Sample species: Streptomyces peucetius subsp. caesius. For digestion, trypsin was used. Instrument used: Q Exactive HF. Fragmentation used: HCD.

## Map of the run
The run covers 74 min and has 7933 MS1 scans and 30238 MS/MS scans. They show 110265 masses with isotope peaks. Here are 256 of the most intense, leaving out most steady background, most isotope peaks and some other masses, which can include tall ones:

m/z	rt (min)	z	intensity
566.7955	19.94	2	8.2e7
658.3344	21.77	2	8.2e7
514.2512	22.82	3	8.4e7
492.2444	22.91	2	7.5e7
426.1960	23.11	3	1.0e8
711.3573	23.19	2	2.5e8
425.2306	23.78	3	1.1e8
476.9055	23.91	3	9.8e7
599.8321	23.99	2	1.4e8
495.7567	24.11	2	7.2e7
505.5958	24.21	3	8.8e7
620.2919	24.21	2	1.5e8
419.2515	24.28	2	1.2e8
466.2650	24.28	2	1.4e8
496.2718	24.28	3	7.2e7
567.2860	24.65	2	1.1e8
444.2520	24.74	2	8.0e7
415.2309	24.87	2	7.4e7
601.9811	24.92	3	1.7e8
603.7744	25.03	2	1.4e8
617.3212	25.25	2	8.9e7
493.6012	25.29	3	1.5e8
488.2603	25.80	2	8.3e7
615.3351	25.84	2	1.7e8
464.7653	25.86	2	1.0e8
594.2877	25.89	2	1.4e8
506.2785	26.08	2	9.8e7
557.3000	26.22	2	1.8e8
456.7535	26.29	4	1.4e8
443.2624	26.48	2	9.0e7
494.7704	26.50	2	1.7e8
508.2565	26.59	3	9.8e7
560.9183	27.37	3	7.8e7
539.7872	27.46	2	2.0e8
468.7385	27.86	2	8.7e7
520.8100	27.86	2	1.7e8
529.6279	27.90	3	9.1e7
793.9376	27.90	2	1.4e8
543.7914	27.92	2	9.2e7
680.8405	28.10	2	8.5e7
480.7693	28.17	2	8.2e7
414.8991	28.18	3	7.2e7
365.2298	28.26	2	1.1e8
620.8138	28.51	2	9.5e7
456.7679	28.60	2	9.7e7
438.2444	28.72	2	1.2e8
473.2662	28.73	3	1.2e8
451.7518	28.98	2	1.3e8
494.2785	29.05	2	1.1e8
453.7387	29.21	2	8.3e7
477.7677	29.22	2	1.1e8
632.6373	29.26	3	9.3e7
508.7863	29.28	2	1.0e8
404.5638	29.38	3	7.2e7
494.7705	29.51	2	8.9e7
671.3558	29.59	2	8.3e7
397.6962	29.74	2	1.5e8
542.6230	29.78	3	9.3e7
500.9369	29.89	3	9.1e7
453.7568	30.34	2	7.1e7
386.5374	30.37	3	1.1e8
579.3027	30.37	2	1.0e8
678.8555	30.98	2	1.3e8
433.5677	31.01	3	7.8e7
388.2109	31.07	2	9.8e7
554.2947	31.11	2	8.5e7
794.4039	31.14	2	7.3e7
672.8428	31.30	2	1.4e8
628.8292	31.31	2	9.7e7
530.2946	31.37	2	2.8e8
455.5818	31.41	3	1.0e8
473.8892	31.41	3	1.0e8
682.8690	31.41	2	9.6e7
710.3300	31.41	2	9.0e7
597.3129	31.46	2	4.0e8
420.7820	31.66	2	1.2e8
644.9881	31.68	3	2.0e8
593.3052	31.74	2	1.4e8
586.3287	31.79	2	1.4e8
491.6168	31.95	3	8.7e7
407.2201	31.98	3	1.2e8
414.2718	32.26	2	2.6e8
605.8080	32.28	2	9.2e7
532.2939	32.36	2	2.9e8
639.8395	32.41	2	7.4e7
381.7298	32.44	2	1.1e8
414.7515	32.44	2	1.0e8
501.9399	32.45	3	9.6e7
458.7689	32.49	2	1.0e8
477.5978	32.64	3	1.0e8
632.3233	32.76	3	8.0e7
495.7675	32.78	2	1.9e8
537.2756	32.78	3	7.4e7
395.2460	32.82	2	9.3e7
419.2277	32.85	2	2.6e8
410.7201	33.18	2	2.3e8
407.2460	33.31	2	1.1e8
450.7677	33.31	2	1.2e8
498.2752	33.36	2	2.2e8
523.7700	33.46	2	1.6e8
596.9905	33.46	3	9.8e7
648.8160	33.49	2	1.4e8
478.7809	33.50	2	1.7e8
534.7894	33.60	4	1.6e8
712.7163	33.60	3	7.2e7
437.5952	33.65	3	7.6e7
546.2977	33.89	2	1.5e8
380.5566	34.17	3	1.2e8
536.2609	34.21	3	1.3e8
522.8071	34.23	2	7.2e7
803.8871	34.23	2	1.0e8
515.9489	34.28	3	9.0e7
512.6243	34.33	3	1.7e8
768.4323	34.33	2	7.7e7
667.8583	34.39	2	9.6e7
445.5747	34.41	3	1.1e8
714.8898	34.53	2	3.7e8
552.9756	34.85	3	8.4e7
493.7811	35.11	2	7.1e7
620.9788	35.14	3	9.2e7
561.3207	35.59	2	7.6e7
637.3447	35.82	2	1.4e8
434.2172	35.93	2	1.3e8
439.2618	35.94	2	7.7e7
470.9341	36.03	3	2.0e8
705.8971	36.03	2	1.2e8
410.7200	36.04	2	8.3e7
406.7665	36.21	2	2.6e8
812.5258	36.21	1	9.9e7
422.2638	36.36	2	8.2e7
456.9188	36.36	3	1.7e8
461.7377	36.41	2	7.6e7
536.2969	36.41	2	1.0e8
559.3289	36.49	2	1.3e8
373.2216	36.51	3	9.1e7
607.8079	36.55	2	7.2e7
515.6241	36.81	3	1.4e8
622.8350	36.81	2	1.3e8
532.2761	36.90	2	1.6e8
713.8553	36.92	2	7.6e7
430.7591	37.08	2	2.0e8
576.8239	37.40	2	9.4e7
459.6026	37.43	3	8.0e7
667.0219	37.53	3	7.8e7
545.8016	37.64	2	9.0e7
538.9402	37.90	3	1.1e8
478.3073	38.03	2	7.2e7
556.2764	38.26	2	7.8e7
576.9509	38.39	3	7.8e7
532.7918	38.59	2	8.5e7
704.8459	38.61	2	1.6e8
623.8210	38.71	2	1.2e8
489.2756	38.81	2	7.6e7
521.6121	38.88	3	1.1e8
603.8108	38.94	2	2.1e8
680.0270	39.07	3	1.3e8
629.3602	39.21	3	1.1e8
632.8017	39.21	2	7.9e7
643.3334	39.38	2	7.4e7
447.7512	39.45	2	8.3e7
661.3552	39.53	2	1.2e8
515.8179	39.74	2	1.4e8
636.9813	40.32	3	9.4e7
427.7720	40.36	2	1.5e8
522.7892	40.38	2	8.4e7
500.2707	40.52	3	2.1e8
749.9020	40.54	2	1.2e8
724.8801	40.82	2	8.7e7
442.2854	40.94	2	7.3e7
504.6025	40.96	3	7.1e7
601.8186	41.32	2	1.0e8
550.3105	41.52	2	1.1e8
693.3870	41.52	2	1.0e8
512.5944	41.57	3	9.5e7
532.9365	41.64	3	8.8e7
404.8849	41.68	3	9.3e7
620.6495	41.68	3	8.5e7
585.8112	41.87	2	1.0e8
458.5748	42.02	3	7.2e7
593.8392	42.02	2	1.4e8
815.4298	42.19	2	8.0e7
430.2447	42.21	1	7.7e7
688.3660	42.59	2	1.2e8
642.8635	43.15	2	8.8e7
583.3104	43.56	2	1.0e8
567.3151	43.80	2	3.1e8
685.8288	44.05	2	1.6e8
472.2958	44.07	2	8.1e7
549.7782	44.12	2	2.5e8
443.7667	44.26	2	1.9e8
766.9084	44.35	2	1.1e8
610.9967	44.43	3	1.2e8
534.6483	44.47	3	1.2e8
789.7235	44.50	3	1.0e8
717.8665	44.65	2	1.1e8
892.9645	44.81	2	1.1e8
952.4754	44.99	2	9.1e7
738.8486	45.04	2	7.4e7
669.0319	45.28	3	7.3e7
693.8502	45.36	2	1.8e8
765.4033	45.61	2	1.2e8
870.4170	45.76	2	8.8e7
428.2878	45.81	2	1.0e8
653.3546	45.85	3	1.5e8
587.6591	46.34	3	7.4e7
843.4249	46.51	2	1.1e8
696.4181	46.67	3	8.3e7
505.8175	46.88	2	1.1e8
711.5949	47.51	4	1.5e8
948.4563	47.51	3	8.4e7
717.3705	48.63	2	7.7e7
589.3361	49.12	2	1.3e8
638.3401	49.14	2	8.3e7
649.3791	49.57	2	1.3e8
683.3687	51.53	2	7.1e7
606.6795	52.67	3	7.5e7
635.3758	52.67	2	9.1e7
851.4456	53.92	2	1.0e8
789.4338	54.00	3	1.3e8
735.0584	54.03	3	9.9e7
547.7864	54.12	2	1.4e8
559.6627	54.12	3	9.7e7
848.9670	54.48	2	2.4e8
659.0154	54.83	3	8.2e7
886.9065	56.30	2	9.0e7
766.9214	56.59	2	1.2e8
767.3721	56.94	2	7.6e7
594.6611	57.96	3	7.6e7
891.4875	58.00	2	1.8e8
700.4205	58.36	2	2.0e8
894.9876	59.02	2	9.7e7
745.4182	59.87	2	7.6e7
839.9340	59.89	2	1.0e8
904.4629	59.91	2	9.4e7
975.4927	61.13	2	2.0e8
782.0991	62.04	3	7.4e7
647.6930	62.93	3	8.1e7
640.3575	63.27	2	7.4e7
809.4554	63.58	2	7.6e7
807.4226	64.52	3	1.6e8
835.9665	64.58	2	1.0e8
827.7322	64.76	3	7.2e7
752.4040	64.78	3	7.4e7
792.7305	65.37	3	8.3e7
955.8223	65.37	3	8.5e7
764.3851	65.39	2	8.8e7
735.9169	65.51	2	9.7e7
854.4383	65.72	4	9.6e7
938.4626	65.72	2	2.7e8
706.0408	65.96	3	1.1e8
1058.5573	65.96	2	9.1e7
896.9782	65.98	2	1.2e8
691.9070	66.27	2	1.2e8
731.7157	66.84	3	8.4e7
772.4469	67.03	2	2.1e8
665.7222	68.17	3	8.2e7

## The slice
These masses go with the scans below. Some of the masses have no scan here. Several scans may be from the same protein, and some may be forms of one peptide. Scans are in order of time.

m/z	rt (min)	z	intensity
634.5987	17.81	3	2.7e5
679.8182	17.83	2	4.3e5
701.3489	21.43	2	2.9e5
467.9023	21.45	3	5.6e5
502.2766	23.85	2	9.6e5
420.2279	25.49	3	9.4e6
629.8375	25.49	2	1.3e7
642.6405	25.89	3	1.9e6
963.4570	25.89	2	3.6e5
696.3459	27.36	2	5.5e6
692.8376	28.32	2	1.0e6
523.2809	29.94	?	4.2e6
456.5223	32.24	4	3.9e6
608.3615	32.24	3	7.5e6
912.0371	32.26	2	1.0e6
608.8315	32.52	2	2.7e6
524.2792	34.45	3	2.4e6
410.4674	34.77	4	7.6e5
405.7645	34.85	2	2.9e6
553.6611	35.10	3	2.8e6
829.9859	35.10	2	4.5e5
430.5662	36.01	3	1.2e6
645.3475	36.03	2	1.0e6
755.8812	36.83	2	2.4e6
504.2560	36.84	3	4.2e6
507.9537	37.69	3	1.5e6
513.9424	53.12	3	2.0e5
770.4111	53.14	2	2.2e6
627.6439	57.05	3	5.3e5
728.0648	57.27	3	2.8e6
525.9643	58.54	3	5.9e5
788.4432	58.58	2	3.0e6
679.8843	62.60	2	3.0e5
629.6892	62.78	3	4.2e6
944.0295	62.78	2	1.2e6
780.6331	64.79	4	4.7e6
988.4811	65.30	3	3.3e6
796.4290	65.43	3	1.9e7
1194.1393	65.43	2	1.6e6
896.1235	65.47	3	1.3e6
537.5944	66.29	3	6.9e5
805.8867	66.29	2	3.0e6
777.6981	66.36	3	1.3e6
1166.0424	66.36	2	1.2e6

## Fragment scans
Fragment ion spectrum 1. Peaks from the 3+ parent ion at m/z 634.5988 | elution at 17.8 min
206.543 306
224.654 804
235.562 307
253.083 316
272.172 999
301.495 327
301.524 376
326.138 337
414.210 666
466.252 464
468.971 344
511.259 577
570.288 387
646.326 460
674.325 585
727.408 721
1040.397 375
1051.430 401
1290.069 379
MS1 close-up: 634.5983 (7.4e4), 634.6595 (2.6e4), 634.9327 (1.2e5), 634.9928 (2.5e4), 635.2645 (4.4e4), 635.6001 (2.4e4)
Interpretation: RAGEPYC(cam)QEDDDGHPR [very likely]
Ions assigned: y2 = 272.17, b4 = 414.21, b6 = 674.33, b5 = 511.26, y4 = 466.25, a6 = 646.33

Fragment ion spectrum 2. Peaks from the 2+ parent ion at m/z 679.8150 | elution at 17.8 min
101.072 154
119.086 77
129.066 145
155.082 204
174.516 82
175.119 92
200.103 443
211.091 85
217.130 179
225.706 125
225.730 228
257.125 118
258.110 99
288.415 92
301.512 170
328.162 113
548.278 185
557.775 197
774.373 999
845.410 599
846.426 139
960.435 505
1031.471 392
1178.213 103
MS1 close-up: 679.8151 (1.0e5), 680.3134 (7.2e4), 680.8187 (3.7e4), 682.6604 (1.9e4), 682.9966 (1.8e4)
Interpretation: AGAQADAPESAAGSR [very likely]
Ions assigned: y8 = 774.37, y9 = 845.41, y10 = 960.44, b3 = 200.10, y11 = 1031.47, y6 = 548.28, a2 = 101.07, b2 = 129.07, internal GAQ = 257.13, b4 = 328.16, internal ADA = 258.11, y1 = 175.12

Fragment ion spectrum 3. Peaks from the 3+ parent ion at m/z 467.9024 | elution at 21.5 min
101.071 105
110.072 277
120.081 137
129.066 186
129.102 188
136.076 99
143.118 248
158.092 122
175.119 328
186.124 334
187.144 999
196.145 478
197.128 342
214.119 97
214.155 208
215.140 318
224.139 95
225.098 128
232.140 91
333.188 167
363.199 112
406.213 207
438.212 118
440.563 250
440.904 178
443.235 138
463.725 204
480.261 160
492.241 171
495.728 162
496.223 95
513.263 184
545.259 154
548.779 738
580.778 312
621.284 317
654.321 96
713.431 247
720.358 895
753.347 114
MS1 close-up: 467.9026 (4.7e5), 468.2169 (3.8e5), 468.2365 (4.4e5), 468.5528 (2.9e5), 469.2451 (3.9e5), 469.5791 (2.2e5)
Interpretation: QIAVDRPDM(ox)QGR [near certain]
Ions assigned: y10-CH4SO++ = 548.78, y1 = 175.12, y10++ = 580.78, a2 = 214.16, y7-CH4SO++ = 406.21, y8-CH4SO++ = 463.73, y9-CH4SO++ = 513.26, b6-H2O++ = 333.19, y8++ = 495.73, y9++ = 545.26, y4-CH4SO = 443.24, y1-NH3 = 158.09, y7++ = 438.21, a1 = 101.07, b2-H2O = 224.14, y2 = 232.14
Probable second peptide in the scan: TLVEETSR/2 at m/z 467.75, with b2 = 215.14, y3 = 363.20, y4 = 492.24, y5 = 621.28, y6 = 720.36

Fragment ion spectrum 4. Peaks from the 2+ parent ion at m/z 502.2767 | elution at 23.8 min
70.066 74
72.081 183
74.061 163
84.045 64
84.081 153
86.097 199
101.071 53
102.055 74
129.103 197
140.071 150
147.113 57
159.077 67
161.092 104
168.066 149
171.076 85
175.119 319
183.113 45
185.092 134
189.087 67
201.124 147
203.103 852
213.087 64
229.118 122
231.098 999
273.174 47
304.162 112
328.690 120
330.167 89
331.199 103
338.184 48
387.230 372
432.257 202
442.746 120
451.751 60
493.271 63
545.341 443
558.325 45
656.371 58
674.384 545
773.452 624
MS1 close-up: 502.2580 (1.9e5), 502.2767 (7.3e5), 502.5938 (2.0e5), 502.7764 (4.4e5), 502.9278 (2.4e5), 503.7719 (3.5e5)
Interpretation: TSASVLNPSK [likely]
Ions assigned: Imm-L/I = 86.10, y1-H2O = 129.10, Imm-V = 72.08, a1 = 74.06, Imm-K-NH3 = 84.08, y9-H2O++ = 442.75, a2 = 161.09, y3 = 331.20, b2-H2O = 171.08, Imm-P = 70.07, b2 = 189.09, prec-H2O++ = 493.27, y9++ = 451.75, y1 = 147.11, y5 = 558.33

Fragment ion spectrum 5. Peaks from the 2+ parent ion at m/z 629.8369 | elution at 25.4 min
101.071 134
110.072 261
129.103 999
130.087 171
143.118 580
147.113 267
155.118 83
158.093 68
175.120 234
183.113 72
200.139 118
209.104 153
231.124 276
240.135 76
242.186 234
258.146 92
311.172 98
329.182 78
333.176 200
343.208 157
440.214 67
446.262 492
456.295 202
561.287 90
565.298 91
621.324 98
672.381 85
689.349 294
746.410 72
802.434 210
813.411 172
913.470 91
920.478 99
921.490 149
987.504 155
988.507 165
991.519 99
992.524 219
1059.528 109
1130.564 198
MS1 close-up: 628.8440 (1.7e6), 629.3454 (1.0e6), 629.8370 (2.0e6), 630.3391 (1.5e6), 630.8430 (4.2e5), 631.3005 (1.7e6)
Interpretation: KAEQLGADLGEK [near certain]
Ions assigned: y1-H2O = 129.10, y4 = 446.26, y7 = 689.35, y1 = 147.11, y8 = 802.43, y3 = 333.18, y11 = 1130.56, b8 = 813.41, y1-NH3 = 130.09, Imm-Q = 101.07, b2 = 200.14, y10 = 1059.53, b3-H2O = 311.17, prec-NH3++ = 621.32, y2-H2O = 258.15, y9-NH3 = 913.47, y5 = 561.29, b3 = 329.18, b2-NH3 = 183.11, b4-NH3 = 440.21

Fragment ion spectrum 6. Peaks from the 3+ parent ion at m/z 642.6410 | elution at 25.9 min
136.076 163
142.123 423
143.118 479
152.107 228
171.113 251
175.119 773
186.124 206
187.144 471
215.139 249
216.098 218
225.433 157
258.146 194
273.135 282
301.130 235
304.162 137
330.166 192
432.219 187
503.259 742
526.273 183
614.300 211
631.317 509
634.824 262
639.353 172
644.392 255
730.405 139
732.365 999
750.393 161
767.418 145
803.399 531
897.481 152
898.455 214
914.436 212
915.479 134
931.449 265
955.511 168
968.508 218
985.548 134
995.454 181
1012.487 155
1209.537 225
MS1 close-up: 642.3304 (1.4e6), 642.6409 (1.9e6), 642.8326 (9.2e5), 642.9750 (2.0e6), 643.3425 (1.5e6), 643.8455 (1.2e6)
Interpretation: LTDMKQYDQATQAQER [near certain]
Ions assigned: y6 = 732.37, y1 = 175.12, y4 = 503.26, y7 = 803.40, y5 = 631.32, a2 = 187.14, b2 = 215.14, y10 = 1209.54, y8-NH3 = 914.44, b3 = 330.17, y3 = 432.22, b8 = 995.45, Imm-Y = 136.08, y2 = 304.16

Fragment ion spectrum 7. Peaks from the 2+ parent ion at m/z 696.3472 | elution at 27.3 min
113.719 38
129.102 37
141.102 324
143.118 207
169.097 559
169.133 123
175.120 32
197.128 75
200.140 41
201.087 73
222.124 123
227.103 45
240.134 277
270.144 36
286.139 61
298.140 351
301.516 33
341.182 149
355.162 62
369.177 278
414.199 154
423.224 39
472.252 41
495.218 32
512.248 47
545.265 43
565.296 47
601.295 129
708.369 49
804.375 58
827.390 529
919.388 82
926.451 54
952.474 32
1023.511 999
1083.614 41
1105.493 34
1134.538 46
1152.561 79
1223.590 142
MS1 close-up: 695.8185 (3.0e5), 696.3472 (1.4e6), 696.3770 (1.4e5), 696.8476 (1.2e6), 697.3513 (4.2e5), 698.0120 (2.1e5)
Interpretation: APAEPVPEERPEA [near certain]
Ions assigned: y9 = 1023.51, b2 = 169.10, y7 = 827.39, y3-H2O = 298.14, a2 = 141.10, b4 = 369.18, b3 = 240.13, y7++ = 414.20, a4 = 341.18, y11 = 1223.59, y5 = 601.30, internal PV-CO = 169.13, b3-H2O = 222.12, y10 = 1152.56, internal PV = 197.13, y2-H2O = 201.09, y8 = 926.45, internal PVPEER = 708.37, internal PEER = 512.25, b6 = 565.30, y10-H2O = 1134.54, internal EP = 227.10, y4 = 472.25, internal EPVP = 423.22

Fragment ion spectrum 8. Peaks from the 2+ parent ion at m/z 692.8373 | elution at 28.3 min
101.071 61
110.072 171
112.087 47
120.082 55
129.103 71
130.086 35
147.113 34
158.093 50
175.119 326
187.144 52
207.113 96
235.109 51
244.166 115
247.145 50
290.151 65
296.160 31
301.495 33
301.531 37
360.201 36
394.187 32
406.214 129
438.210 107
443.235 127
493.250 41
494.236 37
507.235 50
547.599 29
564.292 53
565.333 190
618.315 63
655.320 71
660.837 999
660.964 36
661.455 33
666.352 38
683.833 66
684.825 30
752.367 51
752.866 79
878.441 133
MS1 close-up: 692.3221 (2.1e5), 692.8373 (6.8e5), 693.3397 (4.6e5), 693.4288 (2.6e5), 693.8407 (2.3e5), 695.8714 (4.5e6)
Interpretation: (pyro)-QIAVDRPDM(ox)QGR [near certain]
Ions assigned: prec-CH4SO++ = 660.84, y1 = 175.12, b8 = 878.44, y7-CH4SO++ = 406.21, y4-CH4SO = 443.24, y7++ = 438.21, b2-H2O = 207.11, y6-CH4SO = 655.32, prec-H2O++ = 683.83, Imm-Q = 101.07, y4 = 507.24, y1-NH3 = 158.09, Imm-R-NH3 = 112.09, b6 = 666.35, y3 = 360.20, b3 = 296.16

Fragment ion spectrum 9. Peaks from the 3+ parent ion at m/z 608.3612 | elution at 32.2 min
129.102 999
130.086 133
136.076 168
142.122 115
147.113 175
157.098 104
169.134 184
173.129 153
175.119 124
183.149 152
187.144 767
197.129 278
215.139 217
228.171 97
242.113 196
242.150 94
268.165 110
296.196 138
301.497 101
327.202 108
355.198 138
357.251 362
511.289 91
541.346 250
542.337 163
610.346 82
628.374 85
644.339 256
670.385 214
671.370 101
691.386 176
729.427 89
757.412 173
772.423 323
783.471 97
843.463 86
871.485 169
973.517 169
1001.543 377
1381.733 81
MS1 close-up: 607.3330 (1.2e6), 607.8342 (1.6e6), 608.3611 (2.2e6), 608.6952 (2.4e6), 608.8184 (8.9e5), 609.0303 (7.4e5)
Interpretation: ITVKPVADKVTEGQPLK [near certain]
Ions assigned: y1-H2O = 129.10, a2 = 187.14, y3 = 357.25, y7 = 772.42, b2-H2O = 197.13, b2 = 215.14, y13++ = 691.39, y1 = 147.11, y8 = 871.49, y5 = 542.34, b3-H2O = 296.20, y1-NH3 = 130.09, internal PVA = 268.17, y6 = 671.37, internal PVADK = 511.29

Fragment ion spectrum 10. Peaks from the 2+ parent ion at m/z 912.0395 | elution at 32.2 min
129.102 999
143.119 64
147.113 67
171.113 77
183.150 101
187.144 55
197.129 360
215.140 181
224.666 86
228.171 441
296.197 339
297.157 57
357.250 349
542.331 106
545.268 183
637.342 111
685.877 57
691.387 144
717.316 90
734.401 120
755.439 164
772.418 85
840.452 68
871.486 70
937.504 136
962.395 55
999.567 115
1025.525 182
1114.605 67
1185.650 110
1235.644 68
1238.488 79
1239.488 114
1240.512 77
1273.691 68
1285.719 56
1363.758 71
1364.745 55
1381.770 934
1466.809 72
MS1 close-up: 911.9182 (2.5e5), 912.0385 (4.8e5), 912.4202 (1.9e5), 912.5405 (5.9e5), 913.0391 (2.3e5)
The same neutral mass as scan 9, at another charge and at about the same time. Recurring here: scan 9's b2, y1, y3, y5, y7, y8 and y13++.
Interpretation: ITVKPVADKVTEGQPLK [near certain]
Ions assigned: y1-H2O = 129.10, y13 = 1381.77, internal VK = 228.17, b2-H2O = 197.13, y3 = 357.25, b3-H2O = 296.20, b2 = 215.14, y14++ = 755.44, y13++ = 691.39, y9 = 999.57, y11 = 1185.65, y5 = 542.33, y7 = 772.42, internal VA = 171.11, b14 = 1466.81, y13-H2O = 1363.76, y8 = 871.49, y10 = 1114.61, y1 = 147.11, internal VA-CO = 143.12, y13-NH3 = 1364.75, a2 = 187.14

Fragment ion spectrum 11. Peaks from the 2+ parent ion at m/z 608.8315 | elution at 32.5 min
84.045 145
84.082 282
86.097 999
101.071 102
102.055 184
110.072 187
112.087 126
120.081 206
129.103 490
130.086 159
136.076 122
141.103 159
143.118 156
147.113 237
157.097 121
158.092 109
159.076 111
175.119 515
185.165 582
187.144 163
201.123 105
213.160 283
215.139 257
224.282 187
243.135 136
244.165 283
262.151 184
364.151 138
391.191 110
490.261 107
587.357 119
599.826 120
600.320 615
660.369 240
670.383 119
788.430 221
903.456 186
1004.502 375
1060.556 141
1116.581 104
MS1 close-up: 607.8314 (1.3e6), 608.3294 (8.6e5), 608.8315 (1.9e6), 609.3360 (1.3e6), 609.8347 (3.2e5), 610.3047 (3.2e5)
Interpretation: VLTDQGLVESR [near certain]
Ions assigned: Imm-L/I = 86.10, prec-NH3++ = 600.32, a2 = 185.17, y1 = 175.12, y9 = 1004.50, b2 = 213.16, internal LT = 215.14, y6 = 660.37, y7 = 788.43, y8 = 903.46, Imm-E = 102.06, y2 = 262.15, internal LT-CO = 187.14, Imm-E-H2O = 84.05, Imm-R-NH3 = 112.09, prec-H2O++ = 599.83, y3 = 391.19, y1-NH3 = 158.09, y4 = 490.26, Imm-Q = 101.07

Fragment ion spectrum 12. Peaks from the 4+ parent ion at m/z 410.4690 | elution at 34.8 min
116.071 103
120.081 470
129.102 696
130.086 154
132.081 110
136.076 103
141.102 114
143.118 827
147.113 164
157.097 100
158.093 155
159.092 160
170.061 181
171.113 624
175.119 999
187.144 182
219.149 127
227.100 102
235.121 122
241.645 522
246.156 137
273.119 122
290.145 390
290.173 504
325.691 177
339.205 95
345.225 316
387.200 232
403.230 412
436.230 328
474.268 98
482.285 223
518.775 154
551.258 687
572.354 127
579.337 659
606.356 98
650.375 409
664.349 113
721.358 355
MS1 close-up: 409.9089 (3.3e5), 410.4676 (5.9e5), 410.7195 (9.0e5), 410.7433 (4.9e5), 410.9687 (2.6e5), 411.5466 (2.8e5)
Interpretation: KLIDNHSLDEAIDR [very likely]
Ions assigned: y1 = 175.12, y3 = 403.23, y2 = 290.15, y1-NH3 = 158.09, b9++ = 518.78, y2-NH3 = 273.12, y4 = 474.27

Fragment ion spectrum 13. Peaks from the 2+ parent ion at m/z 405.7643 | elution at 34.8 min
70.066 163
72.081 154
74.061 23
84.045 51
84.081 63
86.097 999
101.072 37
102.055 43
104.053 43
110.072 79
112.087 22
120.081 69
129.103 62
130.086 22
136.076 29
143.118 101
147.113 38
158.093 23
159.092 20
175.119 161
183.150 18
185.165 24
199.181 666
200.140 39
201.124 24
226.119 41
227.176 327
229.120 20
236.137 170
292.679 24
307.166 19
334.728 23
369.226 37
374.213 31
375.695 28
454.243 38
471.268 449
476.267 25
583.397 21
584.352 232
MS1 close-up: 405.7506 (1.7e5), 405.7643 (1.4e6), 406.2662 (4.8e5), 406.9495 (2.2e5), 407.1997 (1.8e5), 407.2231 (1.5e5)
Interpretation: LILPQAR [very likely]
Ions assigned: Imm-L/I = 86.10, a2 = 199.18, y4 = 471.27, b2 = 227.18, y5 = 584.35, y4++ = 236.14, Imm-P = 70.07, y1 = 175.12, Imm-Q-NH3 = 84.05, internal PQ = 226.12, y4-NH3 = 454.24, Imm-Q = 101.07, y3 = 374.21, y5++ = 292.68, y1-NH3 = 158.09, Imm-R-NH3 = 112.09

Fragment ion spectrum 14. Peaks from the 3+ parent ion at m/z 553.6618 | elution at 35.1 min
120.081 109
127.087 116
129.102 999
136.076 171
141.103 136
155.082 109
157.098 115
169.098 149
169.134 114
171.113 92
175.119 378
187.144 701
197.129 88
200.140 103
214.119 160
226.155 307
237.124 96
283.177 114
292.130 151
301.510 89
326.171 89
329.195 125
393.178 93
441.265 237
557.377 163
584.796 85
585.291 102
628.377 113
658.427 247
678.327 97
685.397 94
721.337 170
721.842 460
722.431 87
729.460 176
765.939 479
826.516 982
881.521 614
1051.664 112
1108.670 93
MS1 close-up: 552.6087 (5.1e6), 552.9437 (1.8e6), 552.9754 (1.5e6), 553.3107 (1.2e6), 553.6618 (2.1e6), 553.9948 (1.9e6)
Interpretation: KSTSFGPKPATGLVLR [near certain]
Ions assigned: y8 = 826.52, y15++ = 765.94, y1 = 175.12, y6 = 658.43, y7 = 729.46, y5 = 557.38, internal SFG = 292.13, internal GPK = 283.18, y12++ = 628.38, y10 = 1051.66, Imm-F = 120.08, y11 = 1108.67, internal TSFG = 393.18, y14++ = 722.43
Probable second peptide in the scan: VGGATYQVPVEVKPGR/3 at m/z 552.98, with b2 = 157.10, b3 = 214.12, y3 = 329.20, y6 = 685.40, y8 = 881.52

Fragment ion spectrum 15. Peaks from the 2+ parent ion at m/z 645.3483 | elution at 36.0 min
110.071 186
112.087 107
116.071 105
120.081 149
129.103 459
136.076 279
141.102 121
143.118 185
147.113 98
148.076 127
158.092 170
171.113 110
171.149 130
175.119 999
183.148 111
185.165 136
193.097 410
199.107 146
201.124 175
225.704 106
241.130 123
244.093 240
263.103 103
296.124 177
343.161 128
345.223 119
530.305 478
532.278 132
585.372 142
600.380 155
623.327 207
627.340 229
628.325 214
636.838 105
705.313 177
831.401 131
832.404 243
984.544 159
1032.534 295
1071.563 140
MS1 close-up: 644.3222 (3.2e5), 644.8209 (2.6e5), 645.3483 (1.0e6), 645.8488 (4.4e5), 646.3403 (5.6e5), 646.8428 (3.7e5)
Interpretation: TRGGMAMPITVR [very likely]
Ions assigned: y1 = 175.12, y10 = 1032.53, b7 = 705.31, y1-NH3 = 158.09, y5 = 585.37, b2-NH3 = 241.13, Imm-R-NH3 = 112.09, prec-NH3++ = 636.84

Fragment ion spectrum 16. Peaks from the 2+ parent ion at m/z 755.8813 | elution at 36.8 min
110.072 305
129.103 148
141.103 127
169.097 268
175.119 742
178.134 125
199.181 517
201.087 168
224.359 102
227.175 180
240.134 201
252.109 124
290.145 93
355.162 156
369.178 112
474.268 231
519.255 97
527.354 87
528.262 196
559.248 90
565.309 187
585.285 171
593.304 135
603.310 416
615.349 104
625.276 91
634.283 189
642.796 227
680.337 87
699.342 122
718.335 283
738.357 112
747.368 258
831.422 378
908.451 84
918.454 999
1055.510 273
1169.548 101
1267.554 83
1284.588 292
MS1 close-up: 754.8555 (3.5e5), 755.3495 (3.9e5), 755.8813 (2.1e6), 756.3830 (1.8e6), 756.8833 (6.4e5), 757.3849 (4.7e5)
Against scan 12, this peptide measures about 128.10 Da lighter. Shared peaks include scan 12's y1, y2 and y4.
Interpretation: LIDNHSLDEAIDR [near certain]
Ions assigned: y8 = 918.45, y1 = 175.12, a2 = 199.18, y5 = 603.31, y7 = 831.42, Imm-H = 110.07, y11 = 1284.59, y6 = 718.34, y9 = 1055.51, prec-NH3++ = 747.37, y4 = 474.27, y11++ = 642.80, y9++ = 528.26, y11-NH3++ = 634.28, a5 = 565.31, b2 = 227.18, y10++ = 585.29, internal EA = 201.09, b5 = 593.30, internal NH = 252.11, y12++ = 699.34, y10 = 1169.55, b9++ = 519.26, y2 = 290.15, b6 = 680.34, b8 = 908.45, y11-NH3 = 1267.55

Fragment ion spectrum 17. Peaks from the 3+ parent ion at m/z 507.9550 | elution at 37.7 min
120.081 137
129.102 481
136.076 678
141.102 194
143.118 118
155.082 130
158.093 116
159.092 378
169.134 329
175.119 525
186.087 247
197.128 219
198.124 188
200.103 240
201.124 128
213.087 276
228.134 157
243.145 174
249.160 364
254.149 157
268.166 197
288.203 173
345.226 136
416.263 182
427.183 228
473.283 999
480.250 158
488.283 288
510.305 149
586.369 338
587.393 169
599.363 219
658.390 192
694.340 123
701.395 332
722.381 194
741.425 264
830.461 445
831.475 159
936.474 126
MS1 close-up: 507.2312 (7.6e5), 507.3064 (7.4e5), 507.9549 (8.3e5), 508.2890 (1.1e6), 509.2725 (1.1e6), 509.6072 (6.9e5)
Interpretation: (cam)-GKPVAPDVDLGAVAR [long shot] or GK(cam)PVAPDVDLGAVAR [long shot]
The site of the modification is ambiguous.
Ions assigned for the first candidate: y5 = 473.28, y1 = 175.12, y6 = 586.37, y7 = 701.40, internal PDVD = 427.18, internal PVA = 268.17, b7 = 722.38, y4 = 416.26, b2 = 243.15, internal GAV = 228.13, b5 = 510.31, y3 = 345.23, b9 = 936.47, y1-NH3 = 158.09

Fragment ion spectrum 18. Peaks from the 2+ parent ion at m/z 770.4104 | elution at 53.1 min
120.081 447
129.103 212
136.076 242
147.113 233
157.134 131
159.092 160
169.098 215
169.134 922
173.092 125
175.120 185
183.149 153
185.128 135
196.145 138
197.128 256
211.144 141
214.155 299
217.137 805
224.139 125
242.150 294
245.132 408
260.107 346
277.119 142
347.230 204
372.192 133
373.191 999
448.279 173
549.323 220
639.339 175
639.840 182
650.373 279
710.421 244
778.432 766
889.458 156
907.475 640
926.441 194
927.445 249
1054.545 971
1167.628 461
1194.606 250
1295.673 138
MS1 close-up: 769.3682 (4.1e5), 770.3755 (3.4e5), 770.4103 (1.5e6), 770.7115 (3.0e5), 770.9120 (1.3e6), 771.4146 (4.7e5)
Interpretation: LMQLFEGATTTSLK [near certain]
Ions assigned: b3 = 373.19, y10 = 1054.55, a2 = 217.14, y8 = 778.43, y9 = 907.48, y11 = 1167.63, Imm-F = 120.08, b2 = 245.13, internal MQ = 260.11, internal QL-CO = 214.16, internal QL = 242.15, y6 = 650.37, y1 = 147.11, y5 = 549.32, y1-H2O = 129.10, y3 = 347.23, y12-NH3++ = 639.84, y12-H2O++ = 639.34, y4 = 448.28, y9-H2O = 889.46, internal FE = 277.12, internal AT = 173.09

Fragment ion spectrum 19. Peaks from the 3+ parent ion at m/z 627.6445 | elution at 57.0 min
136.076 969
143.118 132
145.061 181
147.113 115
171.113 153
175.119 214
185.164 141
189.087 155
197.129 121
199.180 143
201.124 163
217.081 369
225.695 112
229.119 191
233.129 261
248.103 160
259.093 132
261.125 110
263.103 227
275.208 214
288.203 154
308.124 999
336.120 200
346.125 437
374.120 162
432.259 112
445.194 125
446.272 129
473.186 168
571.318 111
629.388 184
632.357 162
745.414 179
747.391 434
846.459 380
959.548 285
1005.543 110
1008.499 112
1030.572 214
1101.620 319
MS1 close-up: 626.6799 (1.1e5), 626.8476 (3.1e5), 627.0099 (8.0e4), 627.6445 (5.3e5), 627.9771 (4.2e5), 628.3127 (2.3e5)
Interpretation: (cam)-DYSEEVAALVDEEVKK [toss-up] or D(cam)YSEEVAALVDEEVKK [long shot]
The site of the modification is ambiguous.
Ions assigned for the first candidate: a2 = 308.12, Imm-Y = 136.08, internal SEE = 346.13, y6 = 747.39, y7 = 846.46, internal SE = 217.08, y10 = 1101.62, y8 = 959.55, y9 = 1030.57, y2 = 275.21, b2 = 336.12, internal EV = 229.12, a1 = 145.06, internal VDEE = 473.19, internal EV-CO = 201.12, internal DEE = 374.12, y5 = 632.36, internal SE-CO = 189.09, internal VA = 171.11, internal EE = 259.09, internal VA-CO = 143.12, internal SEEV = 445.19, y1 = 147.11

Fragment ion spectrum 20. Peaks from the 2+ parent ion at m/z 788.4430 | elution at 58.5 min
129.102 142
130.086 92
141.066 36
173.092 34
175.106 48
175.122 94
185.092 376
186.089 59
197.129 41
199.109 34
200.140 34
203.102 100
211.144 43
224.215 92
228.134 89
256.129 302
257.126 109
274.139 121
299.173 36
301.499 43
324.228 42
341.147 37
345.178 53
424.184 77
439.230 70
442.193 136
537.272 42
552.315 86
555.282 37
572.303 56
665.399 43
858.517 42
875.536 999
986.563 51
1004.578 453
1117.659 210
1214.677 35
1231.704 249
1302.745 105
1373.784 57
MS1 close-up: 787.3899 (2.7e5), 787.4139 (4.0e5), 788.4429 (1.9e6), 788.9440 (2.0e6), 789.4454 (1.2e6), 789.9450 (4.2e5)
Interpretation: TTAANLEPLLLTYR [near certain]
Ions assigned: y7 = 875.54, y8 = 1004.58, b2-H2O = 185.09, b3-H2O = 256.13, y10 = 1231.70, y9 = 1117.66, b5-NH3 = 442.19, b3 = 274.14, internal AAN = 257.13, y11 = 1302.75, b2 = 203.10, y1 = 175.12, internal NL = 228.13, y4 = 552.32, y3 = 439.23, internal AN = 186.09, y12 = 1373.78, b6 = 572.30, b4 = 345.18, y8-H2O = 986.56, a2 = 175.11, internal PL = 211.14, y5 = 665.40, internal PLL = 324.23, y7-NH3 = 858.52, b6-NH3 = 555.28, internal ANL = 299.17, y10-NH3 = 1214.68, internal TA = 173.09, internal NL-CO = 200.14

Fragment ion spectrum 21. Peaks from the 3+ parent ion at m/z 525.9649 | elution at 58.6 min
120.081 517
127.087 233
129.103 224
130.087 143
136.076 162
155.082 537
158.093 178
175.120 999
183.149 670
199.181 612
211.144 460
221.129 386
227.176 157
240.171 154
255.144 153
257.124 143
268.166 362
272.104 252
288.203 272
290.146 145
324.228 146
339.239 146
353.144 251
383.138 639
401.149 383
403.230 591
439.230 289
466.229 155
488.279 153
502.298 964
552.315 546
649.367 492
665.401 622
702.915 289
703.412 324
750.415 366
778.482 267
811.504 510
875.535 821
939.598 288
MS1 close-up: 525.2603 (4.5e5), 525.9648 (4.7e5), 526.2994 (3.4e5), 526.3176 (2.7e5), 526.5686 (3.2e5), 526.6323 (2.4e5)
The same neutral mass as scan 20, at another charge and at about the same time. Recurring here: scan 20's y1, y3, y4, y5 and y7.
Interpretation: TTAANLEPLLLTYR [very likely]
Ions assigned: y1 = 175.12, y7 = 875.54, y5 = 665.40, y4 = 552.32, y3 = 439.23, y6 = 778.48, y1-NH3 = 158.09, Imm-Y = 136.08, internal PLL = 324.23, internal AAN = 257.12

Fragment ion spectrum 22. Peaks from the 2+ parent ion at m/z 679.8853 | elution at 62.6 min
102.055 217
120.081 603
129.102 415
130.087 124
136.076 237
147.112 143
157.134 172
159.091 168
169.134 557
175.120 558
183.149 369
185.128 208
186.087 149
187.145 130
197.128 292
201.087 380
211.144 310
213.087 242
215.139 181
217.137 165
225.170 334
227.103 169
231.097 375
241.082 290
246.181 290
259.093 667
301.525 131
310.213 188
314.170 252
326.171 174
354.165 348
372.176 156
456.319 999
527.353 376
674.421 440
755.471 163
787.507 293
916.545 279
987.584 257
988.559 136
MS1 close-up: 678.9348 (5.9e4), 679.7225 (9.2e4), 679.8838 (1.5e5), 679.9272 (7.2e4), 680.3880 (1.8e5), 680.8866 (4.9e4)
Interpretation: EEIAEIFAPIVK [near certain]
Ions assigned: y4 = 456.32, b2 = 259.09, Imm-F = 120.08, y6 = 674.42, y1-H2O = 129.10, internal AE = 201.09, y5 = 527.35, a2 = 231.10, internal PI-CO = 183.15, b3-H2O = 354.17, internal PI = 211.14, y7 = 787.51, b2-H2O = 241.08, y2 = 246.18, y8 = 916.55, y9 = 987.58, internal EIA = 314.17, a1 = 102.06, internal IA = 185.13, internal PIV = 310.21, internal IA-CO = 157.13, b3 = 372.18, y1 = 147.11, y1-NH3 = 130.09

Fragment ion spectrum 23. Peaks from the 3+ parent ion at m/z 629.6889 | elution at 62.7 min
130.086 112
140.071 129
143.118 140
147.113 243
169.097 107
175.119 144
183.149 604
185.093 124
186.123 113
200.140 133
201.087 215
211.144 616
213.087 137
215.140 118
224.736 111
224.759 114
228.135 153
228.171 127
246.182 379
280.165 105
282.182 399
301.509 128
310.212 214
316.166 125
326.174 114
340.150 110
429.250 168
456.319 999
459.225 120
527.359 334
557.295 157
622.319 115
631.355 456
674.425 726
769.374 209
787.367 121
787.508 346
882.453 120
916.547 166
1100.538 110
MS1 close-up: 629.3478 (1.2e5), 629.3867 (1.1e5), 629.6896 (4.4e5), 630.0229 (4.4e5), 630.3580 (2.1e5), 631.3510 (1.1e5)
Against scan 22, the neutral mass is about 528.29 Da heavier. Shared peaks include scan 22's y1, y2, y4, y5, y6, y7 and y8.
Interpretation: ETLGKEEIAEIFAPIVK [very likely]
Ions assigned: y4 = 456.32, y6 = 674.43, internal PI = 211.14, internal PI-CO = 183.15, internal API = 282.18, y2 = 246.18, y7 = 787.51, y5 = 527.36, y1 = 147.11, internal AE = 201.09, internal PIV = 310.21, b7-H2O = 769.37, internal IFAP = 429.25, y8 = 916.55, b2-H2O = 213.09, y2-H2O = 228.17, internal FAP = 316.17, b8-H2O = 882.45, internal TL = 215.14, b3-H2O = 326.17, internal GK = 186.12, y1-NH3 = 130.09, b10 = 1100.54, internal AP = 169.10

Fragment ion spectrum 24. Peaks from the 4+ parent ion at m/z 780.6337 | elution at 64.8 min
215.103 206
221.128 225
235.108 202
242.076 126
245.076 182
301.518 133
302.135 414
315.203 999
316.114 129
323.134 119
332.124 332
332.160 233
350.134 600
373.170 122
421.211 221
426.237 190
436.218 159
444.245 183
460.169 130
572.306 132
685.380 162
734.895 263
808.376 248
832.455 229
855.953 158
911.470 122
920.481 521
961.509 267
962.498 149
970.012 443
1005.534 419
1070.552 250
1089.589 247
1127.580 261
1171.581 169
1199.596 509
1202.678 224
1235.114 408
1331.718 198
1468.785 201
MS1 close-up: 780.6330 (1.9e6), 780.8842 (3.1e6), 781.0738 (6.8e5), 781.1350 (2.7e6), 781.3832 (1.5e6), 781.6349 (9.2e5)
Interpretation: TTFSDVAGSDEAVEELHEIKEFLQEPAK [near certain]
Ions assigned: y3 = 315.20, internal FSD = 350.13, y15++ = 920.48, y21++ = 1199.60, y16++ = 970.01, y17++ = 1005.53, internal SDV = 302.14, y22++ = 1235.11, internal FSD-H2O = 332.12, y8 = 961.51, y12++ = 734.90, y19++ = 1127.58, y9 = 1089.59, b3-H2O = 332.16, y7 = 832.46, y10 = 1202.68, internal DV = 215.10, internal FS = 235.11, y12 = 1468.79, y11 = 1331.72, y4-H2O = 426.24, y4 = 444.25, internal DE = 245.08, y6 = 685.38, y14++ = 855.95, y5 = 572.31, internal DEA = 316.11, y15-H2O++ = 911.47, internal SDVA = 373.17

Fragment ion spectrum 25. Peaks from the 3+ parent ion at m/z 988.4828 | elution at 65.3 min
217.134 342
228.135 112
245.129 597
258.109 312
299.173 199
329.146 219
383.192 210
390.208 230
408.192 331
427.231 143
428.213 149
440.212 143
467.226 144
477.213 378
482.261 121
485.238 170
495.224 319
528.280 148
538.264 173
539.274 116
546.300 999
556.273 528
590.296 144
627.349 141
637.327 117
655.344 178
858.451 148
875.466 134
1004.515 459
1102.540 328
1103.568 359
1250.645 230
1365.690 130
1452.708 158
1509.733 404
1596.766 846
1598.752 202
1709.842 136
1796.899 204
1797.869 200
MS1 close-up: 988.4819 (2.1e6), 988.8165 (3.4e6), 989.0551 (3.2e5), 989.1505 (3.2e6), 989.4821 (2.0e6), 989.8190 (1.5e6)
Interpretation: none found

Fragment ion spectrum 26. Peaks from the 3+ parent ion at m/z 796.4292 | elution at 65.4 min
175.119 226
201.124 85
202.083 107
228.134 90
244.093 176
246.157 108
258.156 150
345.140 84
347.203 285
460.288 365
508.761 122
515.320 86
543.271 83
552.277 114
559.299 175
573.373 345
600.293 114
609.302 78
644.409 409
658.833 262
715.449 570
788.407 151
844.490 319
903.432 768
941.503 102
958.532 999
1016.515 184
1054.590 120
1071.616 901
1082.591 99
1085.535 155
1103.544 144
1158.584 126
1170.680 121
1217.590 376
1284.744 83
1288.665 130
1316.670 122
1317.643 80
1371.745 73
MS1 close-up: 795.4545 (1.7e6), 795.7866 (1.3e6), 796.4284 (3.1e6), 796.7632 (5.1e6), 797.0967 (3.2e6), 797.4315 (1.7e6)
Interpretation: RTPGFTGADLSNVLNEAALLTAR [near certain]
Ions assigned: y9 = 958.53, y10 = 1071.62, b9 = 903.43, y7 = 715.45, y6 = 644.41, b12 = 1217.59, y4 = 460.29, y5 = 573.37, y8 = 844.49, y3 = 347.20, b13++ = 658.83, y1 = 175.12, b10 = 1016.52, internal NE = 244.09, b5 = 559.30, b11-H2O = 1085.54, b8 = 788.41, b2 = 258.16, b11 = 1103.54, a13 = 1288.67, b10++ = 508.76, b13 = 1316.67, y11 = 1170.68, y10-NH3 = 1054.59, b12-H2O++ = 600.29, b11++ = 552.28, y2 = 246.16, internal SN = 202.08, y9-NH3 = 941.50, internal LN = 228.13, internal LS = 201.12, internal TGAD = 345.14, b11-H2O++ = 543.27, b12++ = 609.30

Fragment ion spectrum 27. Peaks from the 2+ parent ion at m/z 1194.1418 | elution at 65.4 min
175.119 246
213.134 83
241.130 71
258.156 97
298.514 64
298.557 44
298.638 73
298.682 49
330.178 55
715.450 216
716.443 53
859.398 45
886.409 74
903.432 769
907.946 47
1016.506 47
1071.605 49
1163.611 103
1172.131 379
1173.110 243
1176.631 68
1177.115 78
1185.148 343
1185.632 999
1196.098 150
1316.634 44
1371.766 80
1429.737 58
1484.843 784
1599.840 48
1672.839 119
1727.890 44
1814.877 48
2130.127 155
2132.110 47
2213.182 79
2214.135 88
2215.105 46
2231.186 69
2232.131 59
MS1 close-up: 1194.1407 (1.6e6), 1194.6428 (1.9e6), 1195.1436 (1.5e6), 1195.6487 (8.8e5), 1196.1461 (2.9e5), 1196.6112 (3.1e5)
The same neutral mass as scan 26, at another charge and at about the same time. Recurring here: scan 26's b2, b9, b10, y1, y7 and y10.
Interpretation: RTPGFTGADLSNVLNEAALLTAR [very likely]
Ions assigned: prec-NH3++ = 1185.63, y14 = 1484.84, b9 = 903.43, prec-H2O++ = 1185.15, y1 = 175.12, y7 = 715.45, y21 = 2130.13, b16 = 1672.84, b2 = 258.16, y22-NH3 = 2214.14, y13 = 1371.77, b22 = 2213.18, b9-NH3 = 886.41, b2-NH3 = 241.13, y22 = 2231.19, b14 = 1429.74, y3-NH3 = 330.18, y10 = 1071.61, y15 = 1599.84, b18 = 1814.88, b10 = 1016.51, b18++ = 907.95, b13 = 1316.63

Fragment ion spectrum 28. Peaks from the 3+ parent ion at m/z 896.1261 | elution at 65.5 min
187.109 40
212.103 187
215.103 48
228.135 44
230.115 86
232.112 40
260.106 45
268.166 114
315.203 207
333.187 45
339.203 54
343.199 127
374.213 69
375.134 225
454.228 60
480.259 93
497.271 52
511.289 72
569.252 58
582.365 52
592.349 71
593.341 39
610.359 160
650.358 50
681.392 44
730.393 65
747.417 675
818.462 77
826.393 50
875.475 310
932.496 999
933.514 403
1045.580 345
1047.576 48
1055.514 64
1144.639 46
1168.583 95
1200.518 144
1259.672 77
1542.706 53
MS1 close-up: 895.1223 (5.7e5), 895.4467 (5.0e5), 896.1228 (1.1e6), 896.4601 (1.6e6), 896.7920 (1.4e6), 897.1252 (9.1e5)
Interpretation: ATGLPAVADDSGLC(cam)VDVLGGAPGIFSAR [near certain]
Ions assigned: y10 = 932.50, y7 = 747.42, y11 = 1045.58, y9 = 875.48, internal C(cam)VD = 375.13, a4 = 315.20, b3-H2O = 212.10, b7 = 610.36, b4 = 343.20, internal GLP = 268.17, b13 = 1168.58, y4 = 480.26, b3 = 230.12, y13 = 1259.67, y8 = 818.46, b6 = 511.29, b7-H2O = 592.35, y7++ = 374.21, y7-NH3 = 730.39, b12 = 1055.51, internal PAVAD = 454.23, internal GLPA = 339.20, b16 = 1542.71, a7 = 582.37, y6 = 650.36, internal VD = 215.10, y12 = 1144.64, internal C(cam)V = 260.11, y3 = 333.19, b8 = 681.39, internal LGG = 228.14, internal C(cam)V-CO = 232.11, internal VD-CO = 187.11, y5 = 593.34

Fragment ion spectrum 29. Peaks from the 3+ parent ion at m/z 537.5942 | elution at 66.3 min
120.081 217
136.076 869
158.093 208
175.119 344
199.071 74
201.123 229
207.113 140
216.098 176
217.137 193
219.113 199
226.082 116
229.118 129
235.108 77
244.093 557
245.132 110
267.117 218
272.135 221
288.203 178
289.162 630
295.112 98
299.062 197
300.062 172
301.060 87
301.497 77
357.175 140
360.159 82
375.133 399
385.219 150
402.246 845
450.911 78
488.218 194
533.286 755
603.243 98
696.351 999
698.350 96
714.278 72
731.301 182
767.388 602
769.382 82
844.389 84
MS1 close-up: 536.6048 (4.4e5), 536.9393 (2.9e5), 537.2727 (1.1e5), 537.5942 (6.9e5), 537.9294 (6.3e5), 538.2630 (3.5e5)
Interpretation: NEMLDQLAYMLGGR [near certain]
Ions assigned: y6 = 696.35, Imm-Y = 136.08, y4 = 402.25, y5 = 533.29, y3 = 289.16, y7 = 767.39, b2 = 244.09, b3 = 375.13, y1 = 175.12, internal LD-CO = 201.12, y3-NH3 = 272.14, internal YM-CO = 267.12, y1-NH3 = 158.09, b4 = 488.22, internal ML-CO = 217.14, b6 = 731.30, a2 = 216.10, y4-NH3 = 385.22, internal LDQ = 357.18, internal AY-CO = 207.11, internal LD = 229.12, b2-H2O = 226.08, internal ML = 245.13, b5 = 603.24, internal YM = 295.11, b7 = 844.39, internal MLD = 360.16, internal AY = 235.11, b6-NH3 = 714.28

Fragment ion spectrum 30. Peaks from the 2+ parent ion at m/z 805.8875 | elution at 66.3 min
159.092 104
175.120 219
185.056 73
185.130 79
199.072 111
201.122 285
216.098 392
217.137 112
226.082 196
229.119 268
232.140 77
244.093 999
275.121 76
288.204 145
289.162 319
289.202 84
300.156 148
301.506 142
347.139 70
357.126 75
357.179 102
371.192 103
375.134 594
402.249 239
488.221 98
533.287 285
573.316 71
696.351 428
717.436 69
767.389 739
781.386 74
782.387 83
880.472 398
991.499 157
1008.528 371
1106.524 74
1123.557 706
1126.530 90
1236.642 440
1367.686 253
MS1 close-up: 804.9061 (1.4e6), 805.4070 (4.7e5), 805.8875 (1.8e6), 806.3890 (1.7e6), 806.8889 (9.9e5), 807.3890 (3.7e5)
Same neutral mass as scan 29, in a different charge state and at about the same time. Recurring here: scan 29's b3, b4, y1, y3, y4, y5, y6 and y7.
Interpretation: NEMLDQLAYMLGGR [near certain]
Ions assigned: b2 = 244.09, y7 = 767.39, y10 = 1123.56, b3 = 375.13, y11 = 1236.64, y6 = 696.35, y8 = 880.47, a2 = 216.10, y9 = 1008.53, y3 = 289.16, internal LD-CO = 201.12, y5 = 533.29, internal LD = 229.12, y12 = 1367.69, y4 = 402.25, y1 = 175.12, b2-H2O = 226.08, y9-NH3 = 991.50, internal LDQ = 357.18, b4 = 488.22, internal LA = 185.13, y2 = 232.14, b3-H2O = 357.13, y10-NH3 = 1106.52, a3 = 347.14

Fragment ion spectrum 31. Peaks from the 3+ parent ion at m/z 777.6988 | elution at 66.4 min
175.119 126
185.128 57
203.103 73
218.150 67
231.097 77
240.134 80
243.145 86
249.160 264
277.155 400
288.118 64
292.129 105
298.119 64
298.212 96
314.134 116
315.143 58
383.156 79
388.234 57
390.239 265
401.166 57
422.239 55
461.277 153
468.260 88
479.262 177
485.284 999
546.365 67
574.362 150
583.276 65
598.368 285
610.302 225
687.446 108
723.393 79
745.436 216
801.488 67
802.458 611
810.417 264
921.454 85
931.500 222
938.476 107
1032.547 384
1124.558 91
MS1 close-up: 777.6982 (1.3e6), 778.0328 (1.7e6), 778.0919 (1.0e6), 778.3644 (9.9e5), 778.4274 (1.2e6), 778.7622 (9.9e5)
Interpretation: GTYQSSAVSYYWQSIMGGFAK [very likely]
Ions assigned: y8 = 810.42, y6 = 610.30, y5 = 479.26, y9 = 938.48, y10 = 1124.56, y9-NH3 = 921.45, y5++ = 240.13, y7 = 723.39, y2 = 218.15, y4 = 422.24
Probable second peptide in the scan: LYLLALNPTDSVTEGFLPAAAR/3 at m/z 778.09, with y1 = 175.12, b2 = 277.16, b3 = 390.24, y5 = 485.28, b5 = 574.36, y6 = 598.37, b6 = 687.45, y7 = 745.44, b7 = 801.49, y8 = 802.46, y9 = 931.50, y10 = 1032.55

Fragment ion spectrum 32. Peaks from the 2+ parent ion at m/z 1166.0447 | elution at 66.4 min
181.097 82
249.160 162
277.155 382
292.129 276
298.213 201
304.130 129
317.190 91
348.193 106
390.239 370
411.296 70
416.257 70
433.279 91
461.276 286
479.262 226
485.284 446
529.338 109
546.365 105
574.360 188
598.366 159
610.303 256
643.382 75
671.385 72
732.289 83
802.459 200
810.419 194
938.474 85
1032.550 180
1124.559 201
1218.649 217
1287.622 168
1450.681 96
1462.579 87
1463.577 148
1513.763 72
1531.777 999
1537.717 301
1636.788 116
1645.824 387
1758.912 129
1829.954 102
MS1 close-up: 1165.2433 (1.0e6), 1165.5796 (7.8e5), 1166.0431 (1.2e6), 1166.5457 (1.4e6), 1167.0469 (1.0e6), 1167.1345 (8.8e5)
The same neutral mass as scan 31, at another charge and at about the same time. Shared peaks include that scan's y5, y6, y8, y9 and y10.
Interpretation: GTYQSSAVSYYWQSIMGGFAK [very likely]
Ions assigned: y13 = 1537.72, y6 = 610.30, y5 = 479.26, y10 = 1124.56, y8 = 810.42, y11 = 1287.62, b3-H2O = 304.13, y14 = 1636.79, y3-NH3 = 348.19, y12 = 1450.68, y9 = 938.47
Probable second peptide in the scan: LYLLALNPTDSVTEGFLPAAAR/2 at m/z 1166.63, with b2 = 277.16, b3 = 390.24, y5 = 485.28, b5 = 574.36, y6 = 598.37, y8 = 802.46, y10 = 1032.55, y12 = 1218.65, y15 = 1531.78, y16 = 1645.82, y17 = 1758.91, y18 = 1829.95

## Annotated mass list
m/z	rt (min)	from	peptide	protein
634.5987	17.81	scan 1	RAGEPYC(cam)QEDDDGHPR	-
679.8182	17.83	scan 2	AGAQADAPESAAGSR	-
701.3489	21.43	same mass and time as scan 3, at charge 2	QIAVDRPDM(ox)QGR	ftsH
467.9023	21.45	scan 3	QIAVDRPDM(ox)QGR	ftsH
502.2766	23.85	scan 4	TSASVLNPSK (uncertain)	-
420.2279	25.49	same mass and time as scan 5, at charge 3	KAEQLGADLGEK	-
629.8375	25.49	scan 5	KAEQLGADLGEK	-
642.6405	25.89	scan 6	LTDMKQYDQATQAQER	-
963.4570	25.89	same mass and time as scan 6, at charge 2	LTDMKQYDQATQAQER	-
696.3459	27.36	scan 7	APAEPVPEERPEA	ftsH
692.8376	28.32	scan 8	(pyro)-QIAVDRPDM(ox)QGR	ftsH
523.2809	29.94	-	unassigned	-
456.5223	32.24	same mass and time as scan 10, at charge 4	ITVKPVADKVTEGQPLK	-
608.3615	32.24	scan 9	ITVKPVADKVTEGQPLK	-
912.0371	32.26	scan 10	ITVKPVADKVTEGQPLK	-
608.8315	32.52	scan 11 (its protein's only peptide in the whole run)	VLTDQGLVESR	FCD domain-containing protein (A0ABY6I356) (rests on one peptide)
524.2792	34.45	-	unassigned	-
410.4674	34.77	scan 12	KLIDNHSLDEAIDR	ftsH
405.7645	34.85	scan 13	LILPQAR	DUF1015 domain-containing protein (A0ABY6I6K4)
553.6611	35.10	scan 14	KSTSFGPKPATGLVLR	DUF1015 domain-containing protein (A0ABY6I6K4)
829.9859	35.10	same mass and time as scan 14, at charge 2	KSTSFGPKPATGLVLR	DUF1015 domain-containing protein (A0ABY6I6K4)
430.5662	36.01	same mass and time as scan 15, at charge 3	TRGGMAMPITVR	-
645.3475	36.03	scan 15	TRGGMAMPITVR	-
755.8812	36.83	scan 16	LIDNHSLDEAIDR	ftsH
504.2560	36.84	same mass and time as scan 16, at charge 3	LIDNHSLDEAIDR	ftsH
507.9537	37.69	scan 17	(cam)-GKPVAPDVDLGAVAR (only a guess)	ftsH, if the peptide is right
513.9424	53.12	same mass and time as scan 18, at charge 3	LMQLFEGATTTSLK	-
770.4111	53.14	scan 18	LMQLFEGATTTSLK	-
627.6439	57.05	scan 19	(cam)-DYSEEVAALVDEEVKK (uncertain)	ftsH, if the peptide is right
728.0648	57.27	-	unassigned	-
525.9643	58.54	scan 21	TTAANLEPLLLTYR	DUF1015 domain-containing protein (A0ABY6I6K4)
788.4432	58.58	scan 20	TTAANLEPLLLTYR	DUF1015 domain-containing protein (A0ABY6I6K4)
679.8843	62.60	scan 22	EEIAEIFAPIVK	ftsH
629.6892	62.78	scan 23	ETLGKEEIAEIFAPIVK	ftsH
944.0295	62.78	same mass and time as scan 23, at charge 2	ETLGKEEIAEIFAPIVK	ftsH
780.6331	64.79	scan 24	TTFSDVAGSDEAVEELHEIKEFLQEPAK	ftsH
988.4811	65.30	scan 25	unassigned	-
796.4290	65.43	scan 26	RTPGFTGADLSNVLNEAALLTAR	ftsH
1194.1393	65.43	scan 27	RTPGFTGADLSNVLNEAALLTAR	ftsH
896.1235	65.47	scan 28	ATGLPAVADDSGLC(cam)VDVLGGAPGIFSAR	rdgB
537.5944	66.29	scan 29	NEMLDQLAYMLGGR	ftsH
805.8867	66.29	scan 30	NEMLDQLAYMLGGR	ftsH
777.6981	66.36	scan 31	GTYQSSAVSYYWQSIMGGFAK	-
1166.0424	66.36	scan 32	GTYQSSAVSYYWQSIMGGFAK	-

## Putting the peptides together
- Scans 3, 7, 8, 12, 16, 22, 23, 24, 26, 27, 29 and 30: 9 peptides of ATP-dependent zinc metalloprotease FtsH (ftsH, A0ABY6I9C2). These scans cover residues 168-195, 335-346, 371-393, 397-410, 479-492, 599-615 and 665-677 of its 677 residues. Scans 17 and 19 may belong here too.
- Scans 13, 14, 20 and 21: 3 peptides of DUF1015 domain-containing protein (OGH68_07740, A0ABY6I6K4). These scans cover residues 61-67, 146-159 and 406-421 of its 426 residues.